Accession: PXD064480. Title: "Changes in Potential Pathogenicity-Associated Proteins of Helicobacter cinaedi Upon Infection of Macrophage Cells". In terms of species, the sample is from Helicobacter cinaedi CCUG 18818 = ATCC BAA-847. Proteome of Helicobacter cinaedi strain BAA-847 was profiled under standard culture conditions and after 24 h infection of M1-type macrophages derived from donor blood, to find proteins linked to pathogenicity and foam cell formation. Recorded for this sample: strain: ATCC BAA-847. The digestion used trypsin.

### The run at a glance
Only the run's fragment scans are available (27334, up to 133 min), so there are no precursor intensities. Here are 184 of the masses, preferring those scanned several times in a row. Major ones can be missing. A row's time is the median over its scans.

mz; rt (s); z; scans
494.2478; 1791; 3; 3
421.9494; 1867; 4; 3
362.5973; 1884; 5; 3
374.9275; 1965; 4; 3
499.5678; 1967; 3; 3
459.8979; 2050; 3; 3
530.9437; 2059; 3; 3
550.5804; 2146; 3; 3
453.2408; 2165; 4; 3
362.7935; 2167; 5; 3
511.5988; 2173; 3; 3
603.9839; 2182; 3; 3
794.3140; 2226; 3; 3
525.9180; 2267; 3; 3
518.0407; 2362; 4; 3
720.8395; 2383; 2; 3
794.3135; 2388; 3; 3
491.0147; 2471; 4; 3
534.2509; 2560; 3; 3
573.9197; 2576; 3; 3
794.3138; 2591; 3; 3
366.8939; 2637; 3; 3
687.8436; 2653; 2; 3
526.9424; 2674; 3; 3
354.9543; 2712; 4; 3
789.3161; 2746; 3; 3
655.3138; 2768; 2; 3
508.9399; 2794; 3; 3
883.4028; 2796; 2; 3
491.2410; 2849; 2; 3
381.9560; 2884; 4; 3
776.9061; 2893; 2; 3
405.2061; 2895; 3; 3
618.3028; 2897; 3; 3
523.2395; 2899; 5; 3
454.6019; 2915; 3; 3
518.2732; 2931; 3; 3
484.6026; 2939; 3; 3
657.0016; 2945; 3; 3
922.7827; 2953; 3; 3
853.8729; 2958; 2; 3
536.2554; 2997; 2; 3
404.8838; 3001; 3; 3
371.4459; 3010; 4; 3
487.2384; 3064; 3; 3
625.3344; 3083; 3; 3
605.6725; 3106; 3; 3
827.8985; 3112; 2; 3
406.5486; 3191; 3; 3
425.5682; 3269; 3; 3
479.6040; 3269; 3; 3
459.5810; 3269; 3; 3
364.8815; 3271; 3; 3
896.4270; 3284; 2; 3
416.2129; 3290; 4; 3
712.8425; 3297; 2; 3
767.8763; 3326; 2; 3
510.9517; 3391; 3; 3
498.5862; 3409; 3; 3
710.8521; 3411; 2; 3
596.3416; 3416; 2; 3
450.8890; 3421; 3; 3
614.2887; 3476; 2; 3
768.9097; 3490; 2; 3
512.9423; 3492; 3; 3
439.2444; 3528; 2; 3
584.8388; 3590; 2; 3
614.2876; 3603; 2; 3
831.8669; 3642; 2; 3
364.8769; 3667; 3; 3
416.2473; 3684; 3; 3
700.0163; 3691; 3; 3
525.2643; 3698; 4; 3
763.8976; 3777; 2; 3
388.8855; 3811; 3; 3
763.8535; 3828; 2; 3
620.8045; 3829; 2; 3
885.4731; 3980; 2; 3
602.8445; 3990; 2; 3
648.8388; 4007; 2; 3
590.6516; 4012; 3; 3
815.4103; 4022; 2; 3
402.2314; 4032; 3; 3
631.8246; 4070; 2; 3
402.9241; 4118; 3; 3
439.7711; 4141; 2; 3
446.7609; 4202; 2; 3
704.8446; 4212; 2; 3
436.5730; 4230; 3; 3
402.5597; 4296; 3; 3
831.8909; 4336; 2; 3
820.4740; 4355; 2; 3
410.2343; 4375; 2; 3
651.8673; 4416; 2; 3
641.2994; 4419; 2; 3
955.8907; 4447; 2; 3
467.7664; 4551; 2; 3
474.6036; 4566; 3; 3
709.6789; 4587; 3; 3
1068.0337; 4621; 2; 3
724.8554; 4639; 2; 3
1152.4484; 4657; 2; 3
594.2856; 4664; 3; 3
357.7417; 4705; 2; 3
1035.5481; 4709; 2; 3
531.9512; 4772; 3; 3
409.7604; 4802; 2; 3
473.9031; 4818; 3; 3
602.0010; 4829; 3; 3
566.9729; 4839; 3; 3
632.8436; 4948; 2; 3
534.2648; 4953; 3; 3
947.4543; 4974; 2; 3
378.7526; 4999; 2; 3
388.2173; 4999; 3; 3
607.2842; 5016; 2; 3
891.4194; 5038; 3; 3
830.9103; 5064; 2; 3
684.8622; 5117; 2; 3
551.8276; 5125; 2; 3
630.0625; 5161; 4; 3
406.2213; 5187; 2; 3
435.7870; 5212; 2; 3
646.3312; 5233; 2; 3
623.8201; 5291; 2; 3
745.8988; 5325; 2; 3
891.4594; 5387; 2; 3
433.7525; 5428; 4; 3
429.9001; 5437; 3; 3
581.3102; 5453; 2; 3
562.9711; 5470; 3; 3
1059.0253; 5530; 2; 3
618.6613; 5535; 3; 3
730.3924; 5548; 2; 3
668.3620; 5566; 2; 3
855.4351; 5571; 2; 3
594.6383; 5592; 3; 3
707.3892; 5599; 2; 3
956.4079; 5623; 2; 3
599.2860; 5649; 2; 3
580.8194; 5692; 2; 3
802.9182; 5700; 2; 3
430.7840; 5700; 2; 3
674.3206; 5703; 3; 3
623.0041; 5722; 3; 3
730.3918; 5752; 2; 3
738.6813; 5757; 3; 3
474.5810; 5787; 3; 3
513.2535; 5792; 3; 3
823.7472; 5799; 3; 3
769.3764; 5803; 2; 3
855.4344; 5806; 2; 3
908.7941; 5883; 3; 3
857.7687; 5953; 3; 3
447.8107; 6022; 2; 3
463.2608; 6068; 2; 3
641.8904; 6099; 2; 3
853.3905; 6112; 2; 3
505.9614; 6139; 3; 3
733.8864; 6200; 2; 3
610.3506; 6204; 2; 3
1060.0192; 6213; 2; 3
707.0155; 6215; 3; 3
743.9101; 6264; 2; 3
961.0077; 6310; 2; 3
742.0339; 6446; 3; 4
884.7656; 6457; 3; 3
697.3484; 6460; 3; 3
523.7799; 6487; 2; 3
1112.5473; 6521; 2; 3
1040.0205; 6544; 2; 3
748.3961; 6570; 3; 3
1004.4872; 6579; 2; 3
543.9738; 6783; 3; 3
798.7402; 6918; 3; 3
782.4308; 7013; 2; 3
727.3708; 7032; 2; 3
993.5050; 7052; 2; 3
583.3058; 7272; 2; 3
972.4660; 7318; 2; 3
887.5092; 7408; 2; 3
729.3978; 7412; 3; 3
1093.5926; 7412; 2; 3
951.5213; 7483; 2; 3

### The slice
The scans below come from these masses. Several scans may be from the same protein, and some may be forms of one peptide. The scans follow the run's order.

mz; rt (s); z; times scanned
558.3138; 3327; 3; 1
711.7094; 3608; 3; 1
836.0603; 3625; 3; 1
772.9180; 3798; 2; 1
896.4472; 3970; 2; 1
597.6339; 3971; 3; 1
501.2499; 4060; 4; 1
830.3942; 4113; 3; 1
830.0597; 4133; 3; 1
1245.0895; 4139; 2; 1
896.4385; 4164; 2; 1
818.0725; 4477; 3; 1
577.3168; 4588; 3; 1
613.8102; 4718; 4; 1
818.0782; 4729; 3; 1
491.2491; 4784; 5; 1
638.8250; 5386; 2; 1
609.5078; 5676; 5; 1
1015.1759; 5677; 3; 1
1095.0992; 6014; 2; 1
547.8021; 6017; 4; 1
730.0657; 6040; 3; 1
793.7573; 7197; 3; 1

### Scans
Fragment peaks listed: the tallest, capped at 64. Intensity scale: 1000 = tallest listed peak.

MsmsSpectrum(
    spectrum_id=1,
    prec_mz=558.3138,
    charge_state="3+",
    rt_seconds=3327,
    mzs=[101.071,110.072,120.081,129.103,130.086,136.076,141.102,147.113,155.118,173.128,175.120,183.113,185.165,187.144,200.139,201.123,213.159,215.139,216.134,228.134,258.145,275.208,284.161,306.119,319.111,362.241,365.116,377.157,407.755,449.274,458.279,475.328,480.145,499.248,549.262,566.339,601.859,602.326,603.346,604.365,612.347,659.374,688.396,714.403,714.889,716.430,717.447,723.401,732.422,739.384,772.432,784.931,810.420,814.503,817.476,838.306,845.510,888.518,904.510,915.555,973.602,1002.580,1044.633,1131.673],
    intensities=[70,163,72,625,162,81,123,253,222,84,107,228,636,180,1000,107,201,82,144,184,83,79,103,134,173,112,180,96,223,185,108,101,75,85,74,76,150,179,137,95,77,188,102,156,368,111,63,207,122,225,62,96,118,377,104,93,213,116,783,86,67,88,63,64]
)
Labelled peaks: Q immonium at 101.071, y1-H2O at 129.103, y1-NH3 at 130.086, y1 at 147.113, a2 at 200.139, b2 at 228.134, y2 at 275.208, y3 at 362.241, y4 at 475.328, y10(2+) at 566.339, y11(2+) at 601.859, y12(2+) at 659.374, y13-NH3(2+) at 714.889, y13(2+) at 723.401, y6 at 732.422, b8-H2O at 810.420, y7 at 845.510, y8 at 973.602, y9 at 1044.633, y10 at 1131.673
Top hit: NIQDASAKLEQISKK (secure)

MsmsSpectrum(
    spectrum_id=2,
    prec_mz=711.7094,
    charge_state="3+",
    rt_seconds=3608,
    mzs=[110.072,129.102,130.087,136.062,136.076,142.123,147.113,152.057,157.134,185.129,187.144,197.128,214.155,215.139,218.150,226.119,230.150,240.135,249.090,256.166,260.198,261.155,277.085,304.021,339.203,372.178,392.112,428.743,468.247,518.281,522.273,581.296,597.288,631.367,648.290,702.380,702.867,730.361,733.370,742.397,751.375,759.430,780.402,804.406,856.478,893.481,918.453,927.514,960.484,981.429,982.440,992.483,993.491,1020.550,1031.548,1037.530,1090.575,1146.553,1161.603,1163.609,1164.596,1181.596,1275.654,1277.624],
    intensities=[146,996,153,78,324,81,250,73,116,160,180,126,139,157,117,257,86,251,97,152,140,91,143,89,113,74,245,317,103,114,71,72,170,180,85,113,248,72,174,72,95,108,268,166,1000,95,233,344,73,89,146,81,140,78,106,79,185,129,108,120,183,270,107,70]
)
Labelled peaks: y1-H2O at 129.102, y1-NH3 at 130.087, Y immonium at 136.076, y1 at 147.113, a2 at 187.144, b2-H2O at 197.128, b2 at 215.139, y2 at 260.198, int PQL at 339.203, int LEE at 372.178, y7(2+) at 428.743, int PQLE at 468.247, y4 at 518.281, b9(2+) at 522.273, int PQLEE at 597.288, y5 at 631.367, y12(2+) at 702.380, b6 at 730.361, y6-NH3 at 742.397, y6 at 759.430, y7 at 856.478, y8 at 927.514, y9 at 1090.575, y10 at 1161.603, y11 at 1275.654, b11 at 1277.624
Top hit: LTKEEEKNAYAPQLEELK (secure)
Apparently also in the isolation window: M[Oxidation]EDLNASDIEAAK [z=2] - y2 at 218.150, b2 at 277.085, b3 at 392.112, y7 at 733.370, y8 at 804.406, y9 at 918.453

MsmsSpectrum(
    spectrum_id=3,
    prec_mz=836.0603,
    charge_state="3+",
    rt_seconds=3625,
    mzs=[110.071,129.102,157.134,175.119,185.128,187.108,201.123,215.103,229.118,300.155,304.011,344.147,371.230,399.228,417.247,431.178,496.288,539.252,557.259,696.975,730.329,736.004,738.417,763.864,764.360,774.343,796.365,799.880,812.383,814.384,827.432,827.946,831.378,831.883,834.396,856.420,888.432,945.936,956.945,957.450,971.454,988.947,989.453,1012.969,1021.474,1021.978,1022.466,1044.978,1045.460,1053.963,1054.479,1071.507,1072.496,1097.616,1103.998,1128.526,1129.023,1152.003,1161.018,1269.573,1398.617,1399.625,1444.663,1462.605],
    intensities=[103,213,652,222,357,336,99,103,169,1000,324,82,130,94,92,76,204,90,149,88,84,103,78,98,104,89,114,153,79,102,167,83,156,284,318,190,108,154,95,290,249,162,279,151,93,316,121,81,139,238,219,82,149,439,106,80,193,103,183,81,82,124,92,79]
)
Labelled peaks: H immonium at 110.071, a2 at 157.134, y1 at 175.119, b2 at 185.128, b3 at 300.155, int DVE at 344.147, a4 at 371.230, b4 at 399.228, y3 at 417.247, int DVES at 431.178, b7 at 730.329, y14(2+) at 831.378, y14(2+) iso1 at 831.883, y7 at 834.396, y8 at 971.454, y17(2+) at 988.947, y17(2+) iso1 at 989.453, y18-NH3(2+) at 1044.978, y9-H2O at 1054.479, y9 at 1072.496, y20-NH3(2+) at 1152.003, y11-CH4SO at 1269.573, y12-CH4SO at 1398.617, y12-CH4SO iso1 at 1399.625, y12 at 1462.605
Top hit: ALDVESDIAKENM[Oxidation]THSNSEIER selected as M+2 (favoured); alternatively ALDVESDIAKEN[Deamidated]M[Oxidation]THSNSEIER selected as M+1 (outside chance)

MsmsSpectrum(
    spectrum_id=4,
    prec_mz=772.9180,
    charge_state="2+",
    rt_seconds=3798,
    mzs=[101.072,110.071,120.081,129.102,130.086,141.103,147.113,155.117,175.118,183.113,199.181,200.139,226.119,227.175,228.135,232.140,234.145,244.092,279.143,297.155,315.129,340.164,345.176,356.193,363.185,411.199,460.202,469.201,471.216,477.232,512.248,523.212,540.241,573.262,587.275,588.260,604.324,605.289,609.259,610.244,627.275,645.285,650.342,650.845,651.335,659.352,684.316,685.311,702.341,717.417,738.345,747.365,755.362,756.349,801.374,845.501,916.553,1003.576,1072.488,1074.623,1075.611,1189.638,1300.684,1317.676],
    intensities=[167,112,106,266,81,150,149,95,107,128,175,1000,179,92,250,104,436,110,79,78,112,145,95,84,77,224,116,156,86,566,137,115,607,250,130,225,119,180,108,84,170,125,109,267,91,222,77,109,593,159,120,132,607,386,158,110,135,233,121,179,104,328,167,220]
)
Compared with scan 1, the neutral mass is about 128.10 Da lighter. The peaks in common include scan 1's b2 and y1. Shifted by that mass: scan 1's y3 to 234.145 (y2 here), y6 to 604.324 (y5 here), y7 to 717.417 (y6 here), y8 to 845.501 (y7 here), y9 to 916.553 (y8 here).
Labelled peaks: Q immonium at 101.072, y1-H2O at 129.102, y1-NH3 at 130.086, y1 at 147.113, a2 at 200.139, b2 at 228.135, y2 at 234.145, int QDA at 315.129, b3 at 356.193, b4 at 471.216, y5 at 604.324, y12-H2O(2+) at 650.342, y12-NH3(2+) at 650.845, y12(2+) at 659.352, y6 at 717.417, y7 at 845.501, y8 at 916.553, y9 at 1003.576, y10 at 1074.623, y11 at 1189.638, y12-NH3 at 1300.684, y12 at 1317.676
Top hit: NIQDASAKLEQISK (secure)

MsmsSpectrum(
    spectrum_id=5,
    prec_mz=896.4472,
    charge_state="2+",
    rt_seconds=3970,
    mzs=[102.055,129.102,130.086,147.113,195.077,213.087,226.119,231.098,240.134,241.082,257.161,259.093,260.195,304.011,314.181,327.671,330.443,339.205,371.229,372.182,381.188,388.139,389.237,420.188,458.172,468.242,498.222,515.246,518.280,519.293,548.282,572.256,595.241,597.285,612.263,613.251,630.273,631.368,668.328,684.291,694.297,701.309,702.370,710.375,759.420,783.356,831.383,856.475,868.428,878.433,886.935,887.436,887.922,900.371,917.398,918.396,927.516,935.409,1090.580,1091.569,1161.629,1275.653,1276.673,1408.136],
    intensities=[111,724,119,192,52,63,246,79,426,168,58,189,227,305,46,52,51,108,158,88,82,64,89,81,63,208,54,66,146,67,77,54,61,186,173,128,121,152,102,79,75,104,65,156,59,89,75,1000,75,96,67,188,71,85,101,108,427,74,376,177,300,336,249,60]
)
Labelled peaks: a1 at 102.055, y1-H2O at 129.102, y1-NH3 at 130.086, y1 at 147.113, int PQ at 226.119, a2 at 231.098, b2-H2O at 241.082, b2 at 259.093, y2 at 260.195, int KNA at 314.181, int PQL at 339.205, y3-H2O at 371.229, b3 at 388.139, y3 at 389.237, int NAYA at 420.188, int PQLE at 468.242, b4-H2O at 498.222, y4 at 518.280, b10-NH3(2+) at 572.256, int PQLEE at 597.285, b5-H2O at 612.263, b5-NH3 at 613.251, b5 at 630.273, y5 at 631.368, b6-NH3 at 684.291, b6 at 701.309, y12(2+) at 702.370, int PQLEEL at 710.375, y6 at 759.420, y7 at 856.475, precursor-H2O(2+) at 886.935, precursor-NH3(2+) at 887.436, b8-H2O at 917.398, b8-NH3 at 918.396, y8 at 927.516, b8 at 935.409, y9 at 1090.580, y10 at 1161.629, y11 at 1275.653
Top hit: EEEKNAYAPQLEELK selected as M+1 (secure)

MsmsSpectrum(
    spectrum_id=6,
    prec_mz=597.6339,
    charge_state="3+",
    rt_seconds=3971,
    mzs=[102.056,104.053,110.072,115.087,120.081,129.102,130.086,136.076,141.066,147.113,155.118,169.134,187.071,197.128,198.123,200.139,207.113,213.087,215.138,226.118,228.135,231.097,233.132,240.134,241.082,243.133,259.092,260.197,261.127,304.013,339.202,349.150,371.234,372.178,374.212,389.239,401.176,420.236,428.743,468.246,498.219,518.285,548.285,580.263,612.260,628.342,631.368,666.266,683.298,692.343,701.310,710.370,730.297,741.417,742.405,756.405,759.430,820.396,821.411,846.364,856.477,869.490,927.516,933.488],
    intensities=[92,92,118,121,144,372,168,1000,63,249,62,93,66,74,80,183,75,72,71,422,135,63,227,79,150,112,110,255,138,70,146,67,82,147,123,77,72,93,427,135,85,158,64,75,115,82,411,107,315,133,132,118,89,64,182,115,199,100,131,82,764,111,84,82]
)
Relative to scan 2, this peptide measures about 342.23 Da lighter. The peaks in common include that scan's y1, y2, y4, y5, y6, y7, y7(2+) and y8.
Labelled peaks: a1 at 102.056, y1-H2O at 129.102, y1-NH3 at 130.086, Y immonium at 136.076, y1 at 147.113, int PQ-CO at 198.123, int LE-CO at 215.138, int PQ at 226.118, a2 at 231.097, b2-H2O at 241.082, int LE at 243.133, b2 at 259.092, y2 at 260.197, int PQL at 339.202, int NAY at 349.150, y3-H2O at 371.234, int LEE at 372.178, y3 at 389.239, y7(2+) at 428.743, int PQLE at 468.246, b4-H2O at 498.219, y4 at 518.285, b5-H2O at 612.260, y5 at 631.368, b6-H2O at 683.298, b6 at 701.310, int PQLEEL at 710.370, y6-H2O at 741.417, y6-NH3 at 742.405, y6 at 759.430, b7-H2O at 846.364, y7 at 856.477, y8 at 927.516
Top hit: EEEKNAYAPQLEELK (secure)
Apparently also in the isolation window: M[Oxidation]LLQAVEM[Oxidation]AR [z=2] - b2 at 261.127, b3 at 374.212, y6 at 692.343, y7 at 820.396, y8 at 933.488

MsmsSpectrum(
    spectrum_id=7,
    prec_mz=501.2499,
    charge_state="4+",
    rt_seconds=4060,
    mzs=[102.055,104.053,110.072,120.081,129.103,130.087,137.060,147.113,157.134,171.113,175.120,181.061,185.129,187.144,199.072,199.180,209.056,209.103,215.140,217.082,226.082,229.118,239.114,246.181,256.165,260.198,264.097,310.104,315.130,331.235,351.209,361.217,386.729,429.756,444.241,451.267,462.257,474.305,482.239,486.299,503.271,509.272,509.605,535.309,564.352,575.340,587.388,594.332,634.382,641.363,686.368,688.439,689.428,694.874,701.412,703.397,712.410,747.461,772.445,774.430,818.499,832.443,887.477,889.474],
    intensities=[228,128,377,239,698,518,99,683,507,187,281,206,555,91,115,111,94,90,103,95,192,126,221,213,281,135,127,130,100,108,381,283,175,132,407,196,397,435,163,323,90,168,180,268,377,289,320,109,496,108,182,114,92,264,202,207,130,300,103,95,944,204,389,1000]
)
Labelled peaks: a1 at 102.055, M immonium at 104.053, H immonium at 110.072, y1-H2O at 129.103, y1-NH3 at 130.087, y1 at 147.113, b2-H2O at 226.082, y2 at 260.198, y3 at 331.235, y7(2+) at 429.756, y8(2+) at 486.299, y13(3+) at 509.272, y13(3+) iso1 at 509.605, y10(2+) at 594.332, y12-NH3(2+) at 686.368, y12(2+) at 694.874
Top hit: ENMTHSNSEIERLEALK selected as M+1 (secure)

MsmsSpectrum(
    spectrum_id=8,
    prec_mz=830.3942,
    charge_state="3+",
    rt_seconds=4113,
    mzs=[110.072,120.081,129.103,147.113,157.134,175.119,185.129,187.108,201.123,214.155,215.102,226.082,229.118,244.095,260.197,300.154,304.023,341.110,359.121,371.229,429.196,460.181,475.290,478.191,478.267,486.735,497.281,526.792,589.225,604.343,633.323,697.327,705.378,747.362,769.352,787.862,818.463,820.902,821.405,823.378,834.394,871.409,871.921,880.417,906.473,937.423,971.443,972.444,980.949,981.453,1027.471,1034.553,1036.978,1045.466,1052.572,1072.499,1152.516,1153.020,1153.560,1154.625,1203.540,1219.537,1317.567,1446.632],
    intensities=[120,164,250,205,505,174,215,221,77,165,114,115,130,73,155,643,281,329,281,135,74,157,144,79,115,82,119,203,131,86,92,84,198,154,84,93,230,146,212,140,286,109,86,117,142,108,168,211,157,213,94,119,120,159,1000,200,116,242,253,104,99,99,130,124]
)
Labelled peaks: H immonium at 110.072, a2 at 157.134, y1 at 175.119, b2 at 185.129, b3 at 300.154, y5 at 633.323, y6 at 747.362, y13(2+) at 787.862, y14(2+) at 823.378, y7 at 834.394, b16(2+) at 871.409, y16(2+) at 937.423, y8 at 971.443, y17-NH3(2+) at 972.444, y17(2+) at 980.949, y17(2+) iso1 at 981.453, b19-H2O(2+) at 1027.471, y18-NH3(2+) at 1036.978, y18(2+) at 1045.466, y9 at 1072.499, y20(2+) at 1152.516, y20(2+) iso1 at 1153.020, b11-H2O at 1153.560, y10 at 1203.540, y11 at 1317.567, y12 at 1446.632
Top hit: ALDVESDIAKENMTHSNSEIER selected as M+1 (secure)

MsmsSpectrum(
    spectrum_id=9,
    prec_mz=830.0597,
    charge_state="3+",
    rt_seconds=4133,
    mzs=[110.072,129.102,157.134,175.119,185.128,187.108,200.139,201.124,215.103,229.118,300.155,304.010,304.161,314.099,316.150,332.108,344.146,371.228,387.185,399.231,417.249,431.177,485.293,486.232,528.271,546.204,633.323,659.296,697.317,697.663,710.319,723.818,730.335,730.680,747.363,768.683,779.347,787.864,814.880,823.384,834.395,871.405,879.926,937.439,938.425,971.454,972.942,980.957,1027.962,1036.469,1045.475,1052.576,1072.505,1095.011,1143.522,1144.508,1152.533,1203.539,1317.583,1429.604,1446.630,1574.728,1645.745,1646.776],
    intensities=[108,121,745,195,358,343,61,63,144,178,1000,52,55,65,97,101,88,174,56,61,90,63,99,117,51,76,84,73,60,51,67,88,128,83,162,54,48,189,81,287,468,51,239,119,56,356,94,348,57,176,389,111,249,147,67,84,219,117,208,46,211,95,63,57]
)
Labelled peaks: H immonium at 110.072, a2 at 157.134, y1 at 175.119, b2 at 185.128, int DV-CO at 187.108, int AK at 200.139, int LD-CO at 201.124, int DV at 215.103, int LD at 229.118, b3 at 300.155, y2 at 304.161, int ESD-H2O at 314.099, int VES at 316.150, int ESD at 332.108, int DVE at 344.146, int SDIA at 387.185, y3 at 417.249, int DVES at 431.177, y8(2+) at 486.232, b5 at 528.271, y5 at 633.323, y11(2+) at 659.296, y12(2+) at 723.818, b7 at 730.335, y6 at 747.363, y20(3+) at 768.683, y13-NH3(2+) at 779.347, y13(2+) at 787.864, y14-NH3(2+) at 814.880, y14(2+) at 823.384, y7 at 834.395, b16(2+) at 871.405, y15(2+) at 879.926, y16(2+) at 937.439, y8 at 971.454, y17(2+) at 980.957, b19-NH3(2+) at 1027.962, b19(2+) at 1036.469, y18(2+) at 1045.475, y9 at 1072.505, y19(2+) at 1095.011, y20-H2O(2+) at 1143.522, y20(2+) at 1152.533, y10 at 1203.539, y11 at 1317.583, y12-NH3 at 1429.604, y12 at 1446.630, y13 at 1574.728, y14 at 1645.745
Top hit: ALDVESDIAKENMTHSNSEIER (secure)

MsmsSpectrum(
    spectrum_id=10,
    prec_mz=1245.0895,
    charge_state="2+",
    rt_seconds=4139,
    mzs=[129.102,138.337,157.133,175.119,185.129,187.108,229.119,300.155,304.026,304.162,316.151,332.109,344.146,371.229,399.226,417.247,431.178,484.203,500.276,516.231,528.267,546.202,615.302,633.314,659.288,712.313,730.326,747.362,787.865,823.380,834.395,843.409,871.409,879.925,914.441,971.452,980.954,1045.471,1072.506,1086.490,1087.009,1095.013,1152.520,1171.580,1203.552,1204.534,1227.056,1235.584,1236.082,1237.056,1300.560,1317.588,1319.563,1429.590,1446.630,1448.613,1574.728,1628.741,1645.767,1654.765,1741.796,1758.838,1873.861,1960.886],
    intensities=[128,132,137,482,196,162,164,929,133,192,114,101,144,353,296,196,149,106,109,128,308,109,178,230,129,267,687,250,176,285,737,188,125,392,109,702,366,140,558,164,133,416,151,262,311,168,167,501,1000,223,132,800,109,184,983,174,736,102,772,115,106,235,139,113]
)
Labelled peaks: a2 at 157.133, y1 at 175.119, b2 at 185.129, int LD at 229.119, b3 at 300.155, y2 at 304.162, int VES at 316.151, int ESD at 332.109, int DVE at 344.146, a4 at 371.229, b4 at 399.226, y3 at 417.247, int DVES at 431.178, b5 at 528.267, b6 at 615.302, y5 at 633.314, y11(2+) at 659.288, b7-H2O at 712.313, b7 at 730.326, y6 at 747.362, y13(2+) at 787.865, y14(2+) at 823.380, y7 at 834.395, b8 at 843.409, b16(2+) at 871.409, y15(2+) at 879.925, b9 at 914.441, y8 at 971.452, y17(2+) at 980.954, y18(2+) at 1045.471, y9 at 1072.506, y19-NH3(2+) at 1086.490, y19(2+) at 1095.013, y20(2+) at 1152.520, b11 at 1171.580, y10 at 1203.552, precursor-H2O(2+) at 1235.584, precursor-NH3(2+) at 1236.082, y11-NH3 at 1300.560, y11 at 1317.588, y12-NH3 at 1429.590, y12 at 1446.630, y13 at 1574.728, y14-NH3 at 1628.741, y14 at 1645.767, b15 at 1654.765, b16 at 1741.796, y15 at 1758.838, y16 at 1873.861, y17 at 1960.886
Top hit: ALDVESDIAKENMTHSNSEIER selected as M+1 (secure)

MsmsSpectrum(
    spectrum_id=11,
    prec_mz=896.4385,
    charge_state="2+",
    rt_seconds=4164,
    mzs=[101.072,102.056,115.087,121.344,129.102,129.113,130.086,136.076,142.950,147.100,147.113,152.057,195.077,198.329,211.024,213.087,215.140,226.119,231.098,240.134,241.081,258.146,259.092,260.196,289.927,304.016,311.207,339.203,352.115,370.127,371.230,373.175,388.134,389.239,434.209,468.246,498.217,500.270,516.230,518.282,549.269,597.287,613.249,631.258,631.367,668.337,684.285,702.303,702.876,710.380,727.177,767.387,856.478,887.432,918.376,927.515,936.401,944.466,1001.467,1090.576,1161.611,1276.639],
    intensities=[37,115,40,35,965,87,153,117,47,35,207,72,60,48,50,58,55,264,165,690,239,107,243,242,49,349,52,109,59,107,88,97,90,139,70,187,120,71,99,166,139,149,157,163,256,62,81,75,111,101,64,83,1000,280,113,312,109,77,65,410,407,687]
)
Relative to scan 6, the neutral mass is about 0.98 Da heavier. The peaks in common include scan 6's b2, y1, y2, y3, y4, y5, y7 and y8. Moved by the same mass: scan 6's b6 to 702.303.
Labelled peaks: Q immonium at 101.072, a1 at 102.056, y1-H2O at 129.102, y1-NH3 at 130.086, Y immonium at 136.076, y1 at 147.113, int PQ at 226.119, a2 at 231.098, int EK-H2O at 240.134, b2-H2O at 241.081, int EK at 258.146, b2 at 259.092, y2 at 260.196, int PQL at 339.203, b3-H2O at 370.127, y3-H2O at 371.230, b3 at 388.134, y3 at 389.239, int PQLE at 468.246, b4-H2O at 498.217, y4-H2O at 500.270, b4 at 516.230, y4 at 518.282, int PQLEE at 597.287, b5-H2O at 613.249, b5 at 631.258, y5 at 631.367, b6-H2O at 684.285, b6 at 702.303, y12(2+) at 702.876, y13(2+) at 767.387, y7 at 856.478, precursor-H2O(2+) at 887.432, b8-H2O at 918.376, y8 at 927.515, b8 at 936.401, y9 at 1090.576, y10 at 1161.611, y11 at 1276.639
Top hit: EEEKN[Deamidated]AYAPQLEELK (secure)

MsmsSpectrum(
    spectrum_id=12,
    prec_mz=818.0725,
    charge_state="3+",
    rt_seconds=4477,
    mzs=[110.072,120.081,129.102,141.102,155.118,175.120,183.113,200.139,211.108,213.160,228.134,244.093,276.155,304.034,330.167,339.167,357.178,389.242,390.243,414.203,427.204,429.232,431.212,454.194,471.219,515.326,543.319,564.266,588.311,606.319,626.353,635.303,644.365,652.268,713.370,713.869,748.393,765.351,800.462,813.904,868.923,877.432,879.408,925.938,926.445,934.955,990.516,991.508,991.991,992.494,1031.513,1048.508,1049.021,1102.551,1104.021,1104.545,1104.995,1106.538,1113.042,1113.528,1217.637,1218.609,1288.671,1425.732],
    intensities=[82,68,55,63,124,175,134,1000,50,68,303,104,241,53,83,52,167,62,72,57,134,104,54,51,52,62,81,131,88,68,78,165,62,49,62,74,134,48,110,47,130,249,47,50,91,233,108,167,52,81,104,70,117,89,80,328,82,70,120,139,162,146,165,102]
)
Labelled peaks: H immonium at 110.072, y1 at 175.120, a2 at 200.139, b2-NH3 at 211.108, b2 at 228.134, int EN at 244.093, b3-H2O at 339.167, b3 at 357.178, y3 at 427.204, b4-NH3 at 454.194, b4 at 471.219, y4 at 564.266, y5 at 635.303, y12(2+) at 713.370, y12(2+) iso1 at 713.869, y6 at 748.393, y15-NH3(2+) at 868.923, y7 at 877.432, y16-H2O(2+) at 925.938, y16-NH3(2+) at 926.445, y16(2+) at 934.955, y8 at 990.516, y17(2+) at 991.508, y18(2+) at 1048.508, y19-H2O(2+) at 1104.021, y9 at 1104.545, y19(2+) at 1113.042, y10 at 1217.637, y11 at 1288.671, y12 at 1425.732
Top hit: NIENLN[Deamidated]QEAHAINLEIAHHDR (uncertain)

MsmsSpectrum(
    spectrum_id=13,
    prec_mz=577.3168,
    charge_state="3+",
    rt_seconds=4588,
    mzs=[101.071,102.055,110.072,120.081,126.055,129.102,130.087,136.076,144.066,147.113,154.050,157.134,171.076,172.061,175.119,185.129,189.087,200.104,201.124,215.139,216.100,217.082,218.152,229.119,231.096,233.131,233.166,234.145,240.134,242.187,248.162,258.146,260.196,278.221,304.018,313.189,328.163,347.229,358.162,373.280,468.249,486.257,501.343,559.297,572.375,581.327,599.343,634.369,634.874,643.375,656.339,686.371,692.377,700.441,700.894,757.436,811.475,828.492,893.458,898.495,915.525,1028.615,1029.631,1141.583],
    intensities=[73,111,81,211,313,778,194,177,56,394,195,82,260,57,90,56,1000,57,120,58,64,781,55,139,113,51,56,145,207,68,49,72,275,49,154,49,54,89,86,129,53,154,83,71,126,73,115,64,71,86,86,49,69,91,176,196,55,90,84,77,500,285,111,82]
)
Labelled peaks: Q immonium at 101.071, E immonium at 102.055, y1-H2O at 129.102, y1-NH3 at 130.087, y1 at 147.113, a2 at 189.087, int QA at 200.104, int LS at 201.124, int SQ at 216.100, b2 at 217.082, int LD at 229.119, int EK-H2O at 240.134, y2-H2O at 242.187, int EK at 258.146, y2 at 260.196, int AQI at 313.189, int QQA at 328.163, int ELD at 358.162, y3 at 373.280, int LDEK at 486.257, y4 at 501.343, y5 at 572.375, y11-H2O(2+) at 634.369, y11-NH3(2+) at 634.874, y11(2+) at 643.375, y12-NH3(2+) at 692.377, y6 at 700.441, y12(2+) at 700.894, y13(2+) at 757.436, y7-NH3 at 811.475, y7 at 828.492, y8-NH3 at 898.495, y8 at 915.525, y9 at 1028.615
Top hit: SELDEKLSQQAQILK (secure)

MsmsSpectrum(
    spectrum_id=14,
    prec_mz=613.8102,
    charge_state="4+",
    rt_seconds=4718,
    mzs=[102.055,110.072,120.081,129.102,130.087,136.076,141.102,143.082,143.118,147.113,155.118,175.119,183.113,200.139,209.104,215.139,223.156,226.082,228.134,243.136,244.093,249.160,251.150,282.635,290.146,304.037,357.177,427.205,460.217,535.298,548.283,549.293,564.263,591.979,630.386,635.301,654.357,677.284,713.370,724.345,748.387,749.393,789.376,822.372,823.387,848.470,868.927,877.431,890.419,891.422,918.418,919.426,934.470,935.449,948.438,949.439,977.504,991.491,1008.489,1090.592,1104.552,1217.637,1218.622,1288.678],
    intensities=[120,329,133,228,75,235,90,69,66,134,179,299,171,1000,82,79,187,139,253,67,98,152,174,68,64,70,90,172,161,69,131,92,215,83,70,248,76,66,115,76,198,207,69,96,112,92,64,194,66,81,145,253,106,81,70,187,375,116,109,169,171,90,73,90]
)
Labelled peaks: E immonium at 102.055, H immonium at 110.072, y1 at 175.119, a2 at 200.139, int AH at 209.104, int IE-CO at 215.139, int EN-H2O at 226.082, b2 at 228.134, int IE at 243.136, int EN at 244.093, y4(2+) at 282.635, y2 at 290.146, b3 at 357.177, y3 at 427.205, y4 at 564.263, y5 at 635.301, y12(2+) at 713.370, y6 at 748.387, y6 iso1 at 749.393, y15-NH3(2+) at 868.927, y7 at 877.431, y16(2+) at 934.470, y9 at 1104.552, y10 at 1217.637, y11 at 1288.678
Top hit: NIENLNQEAHAINLEIAHHDR selected as M+1 (secure)

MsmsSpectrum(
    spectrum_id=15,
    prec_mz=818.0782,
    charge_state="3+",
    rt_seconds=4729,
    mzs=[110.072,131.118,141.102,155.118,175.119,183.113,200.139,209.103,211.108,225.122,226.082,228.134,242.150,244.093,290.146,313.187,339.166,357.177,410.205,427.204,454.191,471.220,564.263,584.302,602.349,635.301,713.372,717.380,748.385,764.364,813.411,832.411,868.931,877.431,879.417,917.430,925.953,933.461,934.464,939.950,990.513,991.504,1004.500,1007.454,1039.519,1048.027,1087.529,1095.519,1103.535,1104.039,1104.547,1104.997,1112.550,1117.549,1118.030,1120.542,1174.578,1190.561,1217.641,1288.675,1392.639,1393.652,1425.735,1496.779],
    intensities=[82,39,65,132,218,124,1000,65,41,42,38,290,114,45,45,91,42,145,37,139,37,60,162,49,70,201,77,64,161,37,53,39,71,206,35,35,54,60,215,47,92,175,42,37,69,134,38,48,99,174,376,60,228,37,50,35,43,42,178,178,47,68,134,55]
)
Labelled peaks: H immonium at 110.072, y1 at 175.119, a2 at 200.139, int AH at 209.103, b2-NH3 at 211.108, int EN-H2O at 226.082, b2 at 228.134, int EN at 244.093, y2 at 290.146, b3-H2O at 339.166, b3 at 357.177, y3 at 427.204, b4-NH3 at 454.191, b4 at 471.220, y4 at 564.263, b5 at 584.302, y5 at 635.301, y12(2+) at 713.372, y6 at 748.385, y14(2+) at 813.411, y15-NH3(2+) at 868.931, y7 at 877.431, y16-NH3(2+) at 925.953, y16(2+) at 934.464, y8 at 990.513, b18-NH3(2+) at 1004.500, y18-NH3(2+) at 1039.519, y18(2+) at 1048.027, y9-NH3 at 1087.529, y19-H2O(2+) at 1103.535, y19-NH3(2+) at 1104.039, y9 at 1104.547, y19(2+) at 1112.550, y10 at 1217.641, y11 at 1288.675, y12 at 1425.735, y13 at 1496.779
Top hit: NIENLNQEAHAINLEIAHHDR selected as M+1 (secure)

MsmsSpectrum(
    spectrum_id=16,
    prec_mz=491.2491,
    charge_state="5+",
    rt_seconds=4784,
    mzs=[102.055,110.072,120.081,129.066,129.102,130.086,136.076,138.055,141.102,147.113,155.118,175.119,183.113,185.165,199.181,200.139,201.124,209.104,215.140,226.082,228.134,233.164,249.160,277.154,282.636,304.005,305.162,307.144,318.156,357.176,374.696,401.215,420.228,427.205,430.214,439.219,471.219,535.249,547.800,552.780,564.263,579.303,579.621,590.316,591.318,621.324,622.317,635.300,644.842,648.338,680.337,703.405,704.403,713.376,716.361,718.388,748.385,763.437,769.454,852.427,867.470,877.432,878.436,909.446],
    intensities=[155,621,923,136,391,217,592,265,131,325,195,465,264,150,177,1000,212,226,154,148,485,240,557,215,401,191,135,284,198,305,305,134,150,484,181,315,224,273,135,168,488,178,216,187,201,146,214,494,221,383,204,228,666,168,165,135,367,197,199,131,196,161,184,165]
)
Labelled peaks: E immonium at 102.055, H immonium at 110.072, y1 at 175.119, a2 at 200.139, int AH at 209.104, b2 at 228.134, y4(2+) at 282.636, y5(2+) at 318.156, b3 at 357.176, y6(2+) at 374.696, y3 at 427.205, y7-H2O(2+) at 430.214, y7(2+) at 439.219, b4 at 471.219, y9(2+) at 552.780, y4 at 564.263, y5 at 635.300, y11(2+) at 644.842, b6-H2O at 680.337, y12(2+) at 713.376, y6 at 748.385, b15(2+) at 852.427, y7 at 877.432, y7 iso1 at 878.436
Top hit: NIENLNQEAHAINLEIAHHDR selected as M+1 (secure)

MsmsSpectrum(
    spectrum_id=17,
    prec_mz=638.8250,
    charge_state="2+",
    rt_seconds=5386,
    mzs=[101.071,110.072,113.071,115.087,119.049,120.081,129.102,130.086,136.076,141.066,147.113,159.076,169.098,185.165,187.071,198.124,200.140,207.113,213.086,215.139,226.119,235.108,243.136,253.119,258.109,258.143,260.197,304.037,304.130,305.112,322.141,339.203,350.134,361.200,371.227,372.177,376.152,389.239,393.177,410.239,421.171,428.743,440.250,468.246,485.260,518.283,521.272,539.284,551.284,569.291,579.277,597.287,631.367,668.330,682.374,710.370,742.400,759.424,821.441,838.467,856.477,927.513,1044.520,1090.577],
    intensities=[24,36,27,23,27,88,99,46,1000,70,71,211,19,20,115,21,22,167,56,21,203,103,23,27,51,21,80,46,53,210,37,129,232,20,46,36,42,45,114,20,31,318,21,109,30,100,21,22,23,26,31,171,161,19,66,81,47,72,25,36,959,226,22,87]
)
Against scan 11, this peptide measures about 515.23 Da lighter. Shared peaks include scan 11's y1, y2, y3, y4, y5, y7, y8 and y9. Shifted by that mass: that scan's b6 to 187.071 (b2 here), b8 to 421.171 (b4 here).
Labelled peaks: Q immonium at 101.071, y1-H2O at 129.102, y1-NH3 at 130.086, Y immonium at 136.076, y1 at 147.113, a2 at 159.076, int AP at 169.098, b2 at 187.071, int PQ-CO at 198.124, int AY-CO at 207.113, int LE-CO at 215.139, int PQ at 226.119, int AY at 235.108, int LE at 243.136, y2 at 260.197, a3 at 322.141, int PQL at 339.203, b3 at 350.134, y3-H2O at 371.227, int LEE at 372.177, y3 at 389.239, a4 at 393.177, int APQL at 410.239, b4 at 421.171, y7(2+) at 428.743, int PQLE at 468.246, int LEEL at 485.260, y4 at 518.283, int PQLEE at 597.287, y5 at 631.367, int PQLEEL at 710.370, y6-NH3 at 742.400, y6 at 759.424, y7-H2O at 838.467, y7 at 856.477, y8 at 927.513, y9 at 1090.577
Top hit: N[Deamidated]AYAPQLEELK (secure)

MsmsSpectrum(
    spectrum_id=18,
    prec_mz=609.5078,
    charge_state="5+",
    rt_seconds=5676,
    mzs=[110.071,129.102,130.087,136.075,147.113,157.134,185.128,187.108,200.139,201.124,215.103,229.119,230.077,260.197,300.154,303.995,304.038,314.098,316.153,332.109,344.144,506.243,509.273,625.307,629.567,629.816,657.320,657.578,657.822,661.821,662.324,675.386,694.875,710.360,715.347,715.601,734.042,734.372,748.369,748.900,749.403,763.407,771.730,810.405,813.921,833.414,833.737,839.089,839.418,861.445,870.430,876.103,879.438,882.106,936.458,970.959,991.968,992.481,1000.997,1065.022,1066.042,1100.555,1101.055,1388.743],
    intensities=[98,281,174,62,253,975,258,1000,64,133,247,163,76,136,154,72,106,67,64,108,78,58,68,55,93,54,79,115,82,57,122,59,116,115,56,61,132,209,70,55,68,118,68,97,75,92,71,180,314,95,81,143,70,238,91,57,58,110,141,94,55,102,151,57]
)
Labelled peaks: H immonium at 110.071, y1-H2O at 129.102, y1-NH3 at 130.087, y1 at 147.113, a2 at 157.134, b2 at 185.128, int DV-CO at 187.108, int AK at 200.139, int LD-CO at 201.124, int DV at 215.103, int LD at 229.119, y2 at 260.197, b3 at 300.154, int ESD-H2O at 314.098, int VES at 316.153, int ESD at 332.109, int DVE at 344.144, y13(3+) at 509.273, y12(2+) at 694.875, y18(3+) at 710.360, y19(3+) at 734.042, y19(3+) iso1 at 734.372, y13(2+) at 763.407, y20(3+) at 771.730, y14(2+) at 813.921, y22(3+) at 839.089, y22(3+) iso1 at 839.418, y15-H2O(2+) at 870.430, y15(2+) at 879.438, y23(3+) at 882.106, y16(2+) at 936.458, y17-H2O(2+) at 991.968, y17-NH3(2+) at 992.481, y17(2+) at 1000.997, y18(2+) at 1065.022, y19(2+) at 1100.555, y19(2+) iso1 at 1101.055, y12 at 1388.743
Top hit: ALDVESDIAKENMTHSNSEIERLEALK selected as M+1 (secure)

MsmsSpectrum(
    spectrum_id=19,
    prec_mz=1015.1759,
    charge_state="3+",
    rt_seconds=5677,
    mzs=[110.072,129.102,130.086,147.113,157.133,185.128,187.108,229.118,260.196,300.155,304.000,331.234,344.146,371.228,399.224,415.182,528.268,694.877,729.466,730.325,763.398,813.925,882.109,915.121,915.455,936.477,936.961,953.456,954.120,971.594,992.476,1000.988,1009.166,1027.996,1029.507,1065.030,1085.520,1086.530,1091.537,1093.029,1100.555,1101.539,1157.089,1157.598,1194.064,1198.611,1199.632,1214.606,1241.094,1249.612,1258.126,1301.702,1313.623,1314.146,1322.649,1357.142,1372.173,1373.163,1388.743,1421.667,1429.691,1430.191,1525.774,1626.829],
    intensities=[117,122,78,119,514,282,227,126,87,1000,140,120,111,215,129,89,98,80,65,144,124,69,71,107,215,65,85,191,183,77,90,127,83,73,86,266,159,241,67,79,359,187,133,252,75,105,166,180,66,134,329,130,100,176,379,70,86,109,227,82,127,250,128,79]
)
Labelled peaks: H immonium at 110.072, y1-H2O at 129.102, y1-NH3 at 130.086, y1 at 147.113, a2 at 157.133, b2 at 185.128, int LD at 229.118, y2 at 260.196, b3 at 300.155, y3 at 331.234, int DVE at 344.146, a4 at 371.228, b4 at 399.224, b5 at 528.268, y12(2+) at 694.877, y6 at 729.466, b7 at 730.325, y13(2+) at 763.398, y14(2+) at 813.925, y24(3+) at 915.121, y24(3+) iso1 at 915.455, y16(2+) at 936.477, y8 at 971.594, y17-NH3(2+) at 992.476, y17(2+) at 1000.988, precursor-NH3(3+) at 1009.166, y18(2+) at 1065.030, y19-H2O(2+) at 1091.537, y19(2+) at 1100.555, y20(2+) at 1157.089, y20(2+) iso1 at 1157.598, y21(2+) at 1214.606, y22-NH3(2+) at 1249.612, y22(2+) at 1258.126, y11 at 1301.702, y23-H2O(2+) at 1313.623, y23-NH3(2+) at 1314.146, y23(2+) at 1322.649, y24(2+) at 1372.173, y12 at 1388.743, y25(2+) at 1429.691, y25(2+) iso1 at 1430.191, y13 at 1525.774, y14 at 1626.829
Top hit: ALDVESDIAKENMTHSNSEIERLEALK selected as M+1 (secure)

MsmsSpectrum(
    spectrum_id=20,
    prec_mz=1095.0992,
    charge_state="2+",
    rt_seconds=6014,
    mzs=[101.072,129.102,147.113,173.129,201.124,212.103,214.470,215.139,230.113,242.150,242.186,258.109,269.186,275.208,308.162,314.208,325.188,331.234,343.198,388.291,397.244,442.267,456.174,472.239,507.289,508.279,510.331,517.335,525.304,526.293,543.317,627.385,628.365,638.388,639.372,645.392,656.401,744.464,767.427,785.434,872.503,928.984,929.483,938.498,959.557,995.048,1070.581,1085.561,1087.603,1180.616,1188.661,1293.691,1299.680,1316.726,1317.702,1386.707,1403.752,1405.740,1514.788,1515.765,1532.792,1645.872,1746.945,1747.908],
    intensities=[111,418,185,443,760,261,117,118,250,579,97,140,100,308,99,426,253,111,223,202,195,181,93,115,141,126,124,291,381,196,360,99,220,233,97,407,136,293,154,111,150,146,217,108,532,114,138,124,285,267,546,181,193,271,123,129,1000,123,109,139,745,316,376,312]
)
Labelled peaks: Q immonium at 101.072, y1-H2O at 129.102, y1 at 147.113, a2 at 173.129, b2 at 201.124, int QT-H2O at 212.103, int TL at 215.139, int QT at 230.113, int IQ at 242.150, int IK at 242.186, int QE at 258.109, y2 at 275.208, b3 at 314.208, int IQT-H2O at 325.188, int IQT at 343.198, y3 at 388.291, b4 at 442.267, int QTLE at 472.239, y4 at 517.335, b5-H2O at 525.304, b5-NH3 at 526.293, b5 at 543.317, y5-H2O at 627.385, y5-NH3 at 628.365, b6-H2O at 638.388, b6-NH3 at 639.372, y5 at 645.392, b6 at 656.401, y6 at 744.464, b7-H2O at 767.427, b7 at 785.434, y16-H2O(2+) at 928.984, y16-NH3(2+) at 929.483, y8 at 959.557, y9-NH3 at 1070.581, y9 at 1087.603, y10 at 1188.661, y11-NH3 at 1299.680, y11 at 1316.726, y12-NH3 at 1386.707, y12 at 1403.752, y13-H2O at 1514.788, y13-NH3 at 1515.765, y13 at 1532.792, y14 at 1645.872, y15 at 1746.945
Top hit: SLIQTLESQTQSQVQEIKK selected as M+1 (secure)

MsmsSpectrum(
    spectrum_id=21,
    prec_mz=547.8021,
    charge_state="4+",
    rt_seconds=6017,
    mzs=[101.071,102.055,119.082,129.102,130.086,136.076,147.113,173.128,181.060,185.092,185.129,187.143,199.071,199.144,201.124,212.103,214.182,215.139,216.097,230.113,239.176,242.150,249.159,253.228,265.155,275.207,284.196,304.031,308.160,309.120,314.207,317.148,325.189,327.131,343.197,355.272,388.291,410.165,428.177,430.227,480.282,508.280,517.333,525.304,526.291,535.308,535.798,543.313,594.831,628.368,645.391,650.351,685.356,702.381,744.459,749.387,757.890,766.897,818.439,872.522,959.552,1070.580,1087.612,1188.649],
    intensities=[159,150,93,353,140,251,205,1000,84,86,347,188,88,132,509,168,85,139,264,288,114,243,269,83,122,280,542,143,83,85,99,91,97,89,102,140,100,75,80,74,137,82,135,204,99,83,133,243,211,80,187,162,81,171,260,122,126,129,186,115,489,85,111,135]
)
Labelled peaks: Q immonium at 101.071, E immonium at 102.055, y1-H2O at 129.102, y1-NH3 at 130.086, y1 at 147.113, a2 at 173.128, int TL-CO at 187.143, b2 at 201.124, int QT-H2O at 212.103, int TL at 215.139, int SQ at 216.097, int QT at 230.113, int IQ at 242.150, y2 at 275.207, b3 at 314.207, int SQT at 317.148, int IQT-H2O at 325.189, int IQT at 343.197, y3 at 388.291, y8(2+) at 480.282, y4 at 517.333, b5-H2O at 525.304, b5-NH3 at 526.291, y9-H2O(2+) at 535.308, y9-NH3(2+) at 535.798, b5 at 543.313, y10(2+) at 594.831, y5-NH3 at 628.368, y5 at 645.391, y11-NH3(2+) at 650.351, y12(2+) at 702.381, y6 at 744.459, y13-H2O(2+) at 757.890, y13(2+) at 766.897, y7 at 872.522, y8 at 959.552, y9-NH3 at 1070.580, y9 at 1087.612, y10 at 1188.649
Top hit: SLIQTLESQTQSQVQEIKK (secure)

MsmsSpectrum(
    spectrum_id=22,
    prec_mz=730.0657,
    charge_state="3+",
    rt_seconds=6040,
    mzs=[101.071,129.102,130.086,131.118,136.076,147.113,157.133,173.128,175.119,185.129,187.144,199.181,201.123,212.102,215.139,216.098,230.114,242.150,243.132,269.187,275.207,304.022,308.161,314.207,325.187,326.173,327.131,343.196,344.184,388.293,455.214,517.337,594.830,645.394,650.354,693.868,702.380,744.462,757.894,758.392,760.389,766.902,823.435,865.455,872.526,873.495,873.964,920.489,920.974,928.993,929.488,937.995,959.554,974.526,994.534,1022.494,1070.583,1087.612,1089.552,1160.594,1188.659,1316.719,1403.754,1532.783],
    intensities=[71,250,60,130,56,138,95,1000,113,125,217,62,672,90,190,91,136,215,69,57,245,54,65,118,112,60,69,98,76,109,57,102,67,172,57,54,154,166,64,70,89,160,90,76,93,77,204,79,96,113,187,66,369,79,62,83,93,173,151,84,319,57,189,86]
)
Same neutral mass as scan 21, at another charge and at about the same time. The peaks in common include scan 21's y6, y7, y8, y9, y10, y10(2+), y12(2+) and y13(2+).
Labelled peaks: Q immonium at 101.071, y1-H2O at 129.102, y1-NH3 at 130.086, y1 at 147.113, a2 at 173.128, int TL-CO at 187.144, b2 at 201.123, int QT-H2O at 212.102, int TL at 215.139, int SQ at 216.098, int QT at 230.114, int IQ at 242.150, y2 at 275.207, b3 at 314.207, int IQT-H2O at 325.187, int TLE-H2O at 326.173, int IQT at 343.196, int TLE at 344.184, y3 at 388.293, y4 at 517.337, y10(2+) at 594.830, y5 at 645.394, y11-NH3(2+) at 650.354, y12-NH3(2+) at 693.868, y12(2+) at 702.380, y6 at 744.462, y13-H2O(2+) at 757.894, y13-NH3(2+) at 758.392, y13(2+) at 766.902, y14(2+) at 823.435, y15-NH3(2+) at 865.455, y7 at 872.526, y15(2+) at 873.964, y16-H2O(2+) at 928.993, y16-NH3(2+) at 929.488, y16(2+) at 937.995, y8 at 959.554, y17(2+) at 994.534, y9-NH3 at 1070.583, y9 at 1087.612, y10 at 1188.659, y11 at 1316.719, y12 at 1403.754, y13 at 1532.783
Top hit: SLIQTLESQTQSQVQEIKK (secure)

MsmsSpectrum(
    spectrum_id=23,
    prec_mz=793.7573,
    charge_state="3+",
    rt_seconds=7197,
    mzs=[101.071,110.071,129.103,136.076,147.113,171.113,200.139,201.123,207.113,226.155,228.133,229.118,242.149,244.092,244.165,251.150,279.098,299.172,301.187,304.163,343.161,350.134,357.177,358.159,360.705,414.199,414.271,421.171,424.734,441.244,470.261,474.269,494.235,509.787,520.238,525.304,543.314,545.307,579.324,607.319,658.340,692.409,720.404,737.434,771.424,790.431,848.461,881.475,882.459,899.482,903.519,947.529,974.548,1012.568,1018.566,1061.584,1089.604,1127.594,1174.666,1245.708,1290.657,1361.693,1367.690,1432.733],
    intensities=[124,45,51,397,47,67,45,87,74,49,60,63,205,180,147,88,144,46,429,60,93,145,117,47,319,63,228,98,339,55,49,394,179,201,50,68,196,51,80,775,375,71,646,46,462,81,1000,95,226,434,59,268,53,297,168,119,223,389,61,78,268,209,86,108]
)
Labelled peaks: Q immonium at 101.071, H immonium at 110.071, y1-H2O at 129.103, Y immonium at 136.076, y1 at 147.113, int VA at 171.113, int QV-CO at 200.139, int DL-CO at 201.123, y2-H2O at 226.155, int QV at 228.133, int DL at 229.118, int LQ at 242.149, int QD at 244.092, y2 at 244.165, b2 at 251.150, int YD at 279.098, int QVA at 299.172, y3 at 301.187, b5(2+) at 304.163, int AYD at 350.134, int LQD at 357.177, int IDE at 358.159, b6(2+) at 360.705, y4 at 414.271, int AAYD at 421.171, b7(2+) at 424.734, y8-H2O(2+) at 441.244, int LQDL at 470.261, b8(2+) at 474.269, b4 at 494.235, b9(2+) at 509.787, int YDIQ at 520.238, y5-H2O at 525.304, y5 at 543.314, b10(2+) at 545.307, a5 at 579.324, b5 at 607.319, y6 at 658.340, a6 at 692.409, b6 at 720.404, y7 at 771.424, b7 at 848.461, y8-H2O at 881.475, y8-NH3 at 882.459, y8 at 899.482, b8 at 947.529, y9 at 1012.568, b9 at 1018.566, b10 at 1089.604, y10 at 1127.594, y11 at 1290.657, y12 at 1361.693, b12 at 1367.690, y13 at 1432.733
Top hit: HLQDLIQVAAYDIQIDELGPK (secure)

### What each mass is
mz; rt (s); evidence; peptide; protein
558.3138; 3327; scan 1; NIQDASAKLEQISKK; Zinc ribbon domain protein (A0AAI8ML17)
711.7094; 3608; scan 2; LTKEEEKNAYAPQLEELK; Zinc ribbon domain protein (A0AAI8ML17)
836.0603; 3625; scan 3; ALDVESDIAKENM[Oxidation]THSNSEIER selected as M+2 (uncertain); Zinc ribbon domain protein (A0AAI8ML17)
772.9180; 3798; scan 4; NIQDASAKLEQISK; Zinc ribbon domain protein (A0AAI8ML17)
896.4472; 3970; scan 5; EEEKNAYAPQLEELK selected as M+1; Zinc ribbon domain protein (A0AAI8ML17)
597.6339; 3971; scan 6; EEEKNAYAPQLEELK; Zinc ribbon domain protein (A0AAI8ML17)
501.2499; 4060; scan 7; ENMTHSNSEIERLEALK selected as M+1; Zinc ribbon domain protein (A0AAI8ML17)
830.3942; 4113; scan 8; ALDVESDIAKENMTHSNSEIER selected as M+1; Zinc ribbon domain protein (A0AAI8ML17)
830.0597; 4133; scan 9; ALDVESDIAKENMTHSNSEIER; Zinc ribbon domain protein (A0AAI8ML17)
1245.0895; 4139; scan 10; ALDVESDIAKENMTHSNSEIER selected as M+1; Zinc ribbon domain protein (A0AAI8ML17)
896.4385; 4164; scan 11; EEEKN[Deamidated]AYAPQLEELK; Zinc ribbon domain protein (A0AAI8ML17)
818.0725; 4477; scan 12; NIENLN[Deamidated]QEAHAINLEIAHHDR (uncertain); Zinc ribbon domain protein (A0AAI8ML17), if the peptide is right
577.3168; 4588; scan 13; SELDEKLSQQAQILK; Zinc ribbon domain protein (A0AAI8ML17)
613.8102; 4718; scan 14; NIENLNQEAHAINLEIAHHDR selected as M+1; Zinc ribbon domain protein (A0AAI8ML17)
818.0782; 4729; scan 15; NIENLNQEAHAINLEIAHHDR selected as M+1; Zinc ribbon domain protein (A0AAI8ML17)
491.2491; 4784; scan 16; NIENLNQEAHAINLEIAHHDR selected as M+1; Zinc ribbon domain protein (A0AAI8ML17)
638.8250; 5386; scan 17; N[Deamidated]AYAPQLEELK; Zinc ribbon domain protein (A0AAI8ML17)
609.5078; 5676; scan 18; ALDVESDIAKENMTHSNSEIERLEALK selected as M+1; Zinc ribbon domain protein (A0AAI8ML17)
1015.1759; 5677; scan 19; ALDVESDIAKENMTHSNSEIERLEALK selected as M+1; Zinc ribbon domain protein (A0AAI8ML17)
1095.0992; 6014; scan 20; SLIQTLESQTQSQVQEIKK selected as M+1; Zinc ribbon domain protein (A0AAI8ML17)
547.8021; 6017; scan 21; SLIQTLESQTQSQVQEIKK; Zinc ribbon domain protein (A0AAI8ML17)
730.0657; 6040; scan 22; SLIQTLESQTQSQVQEIKK; Zinc ribbon domain protein (A0AAI8ML17)
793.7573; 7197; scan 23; HLQDLIQVAAYDIQIDELGPK; Zinc ribbon domain protein (A0AAI8ML17)

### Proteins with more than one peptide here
- Scans 1, 2, 3, 4, 5, 6, 7, 8, 9, 10, 11, 13, 14, 15, 16, 17, 18, 19, 20, 21, 22 and 23: 12 peptides of Zinc ribbon domain protein (HCBAA847_0271, A0AAI8ML17). These scans cover residues 4-24, 30-80 and 92-155 of its 249 residues. Scan 12 may belong here too.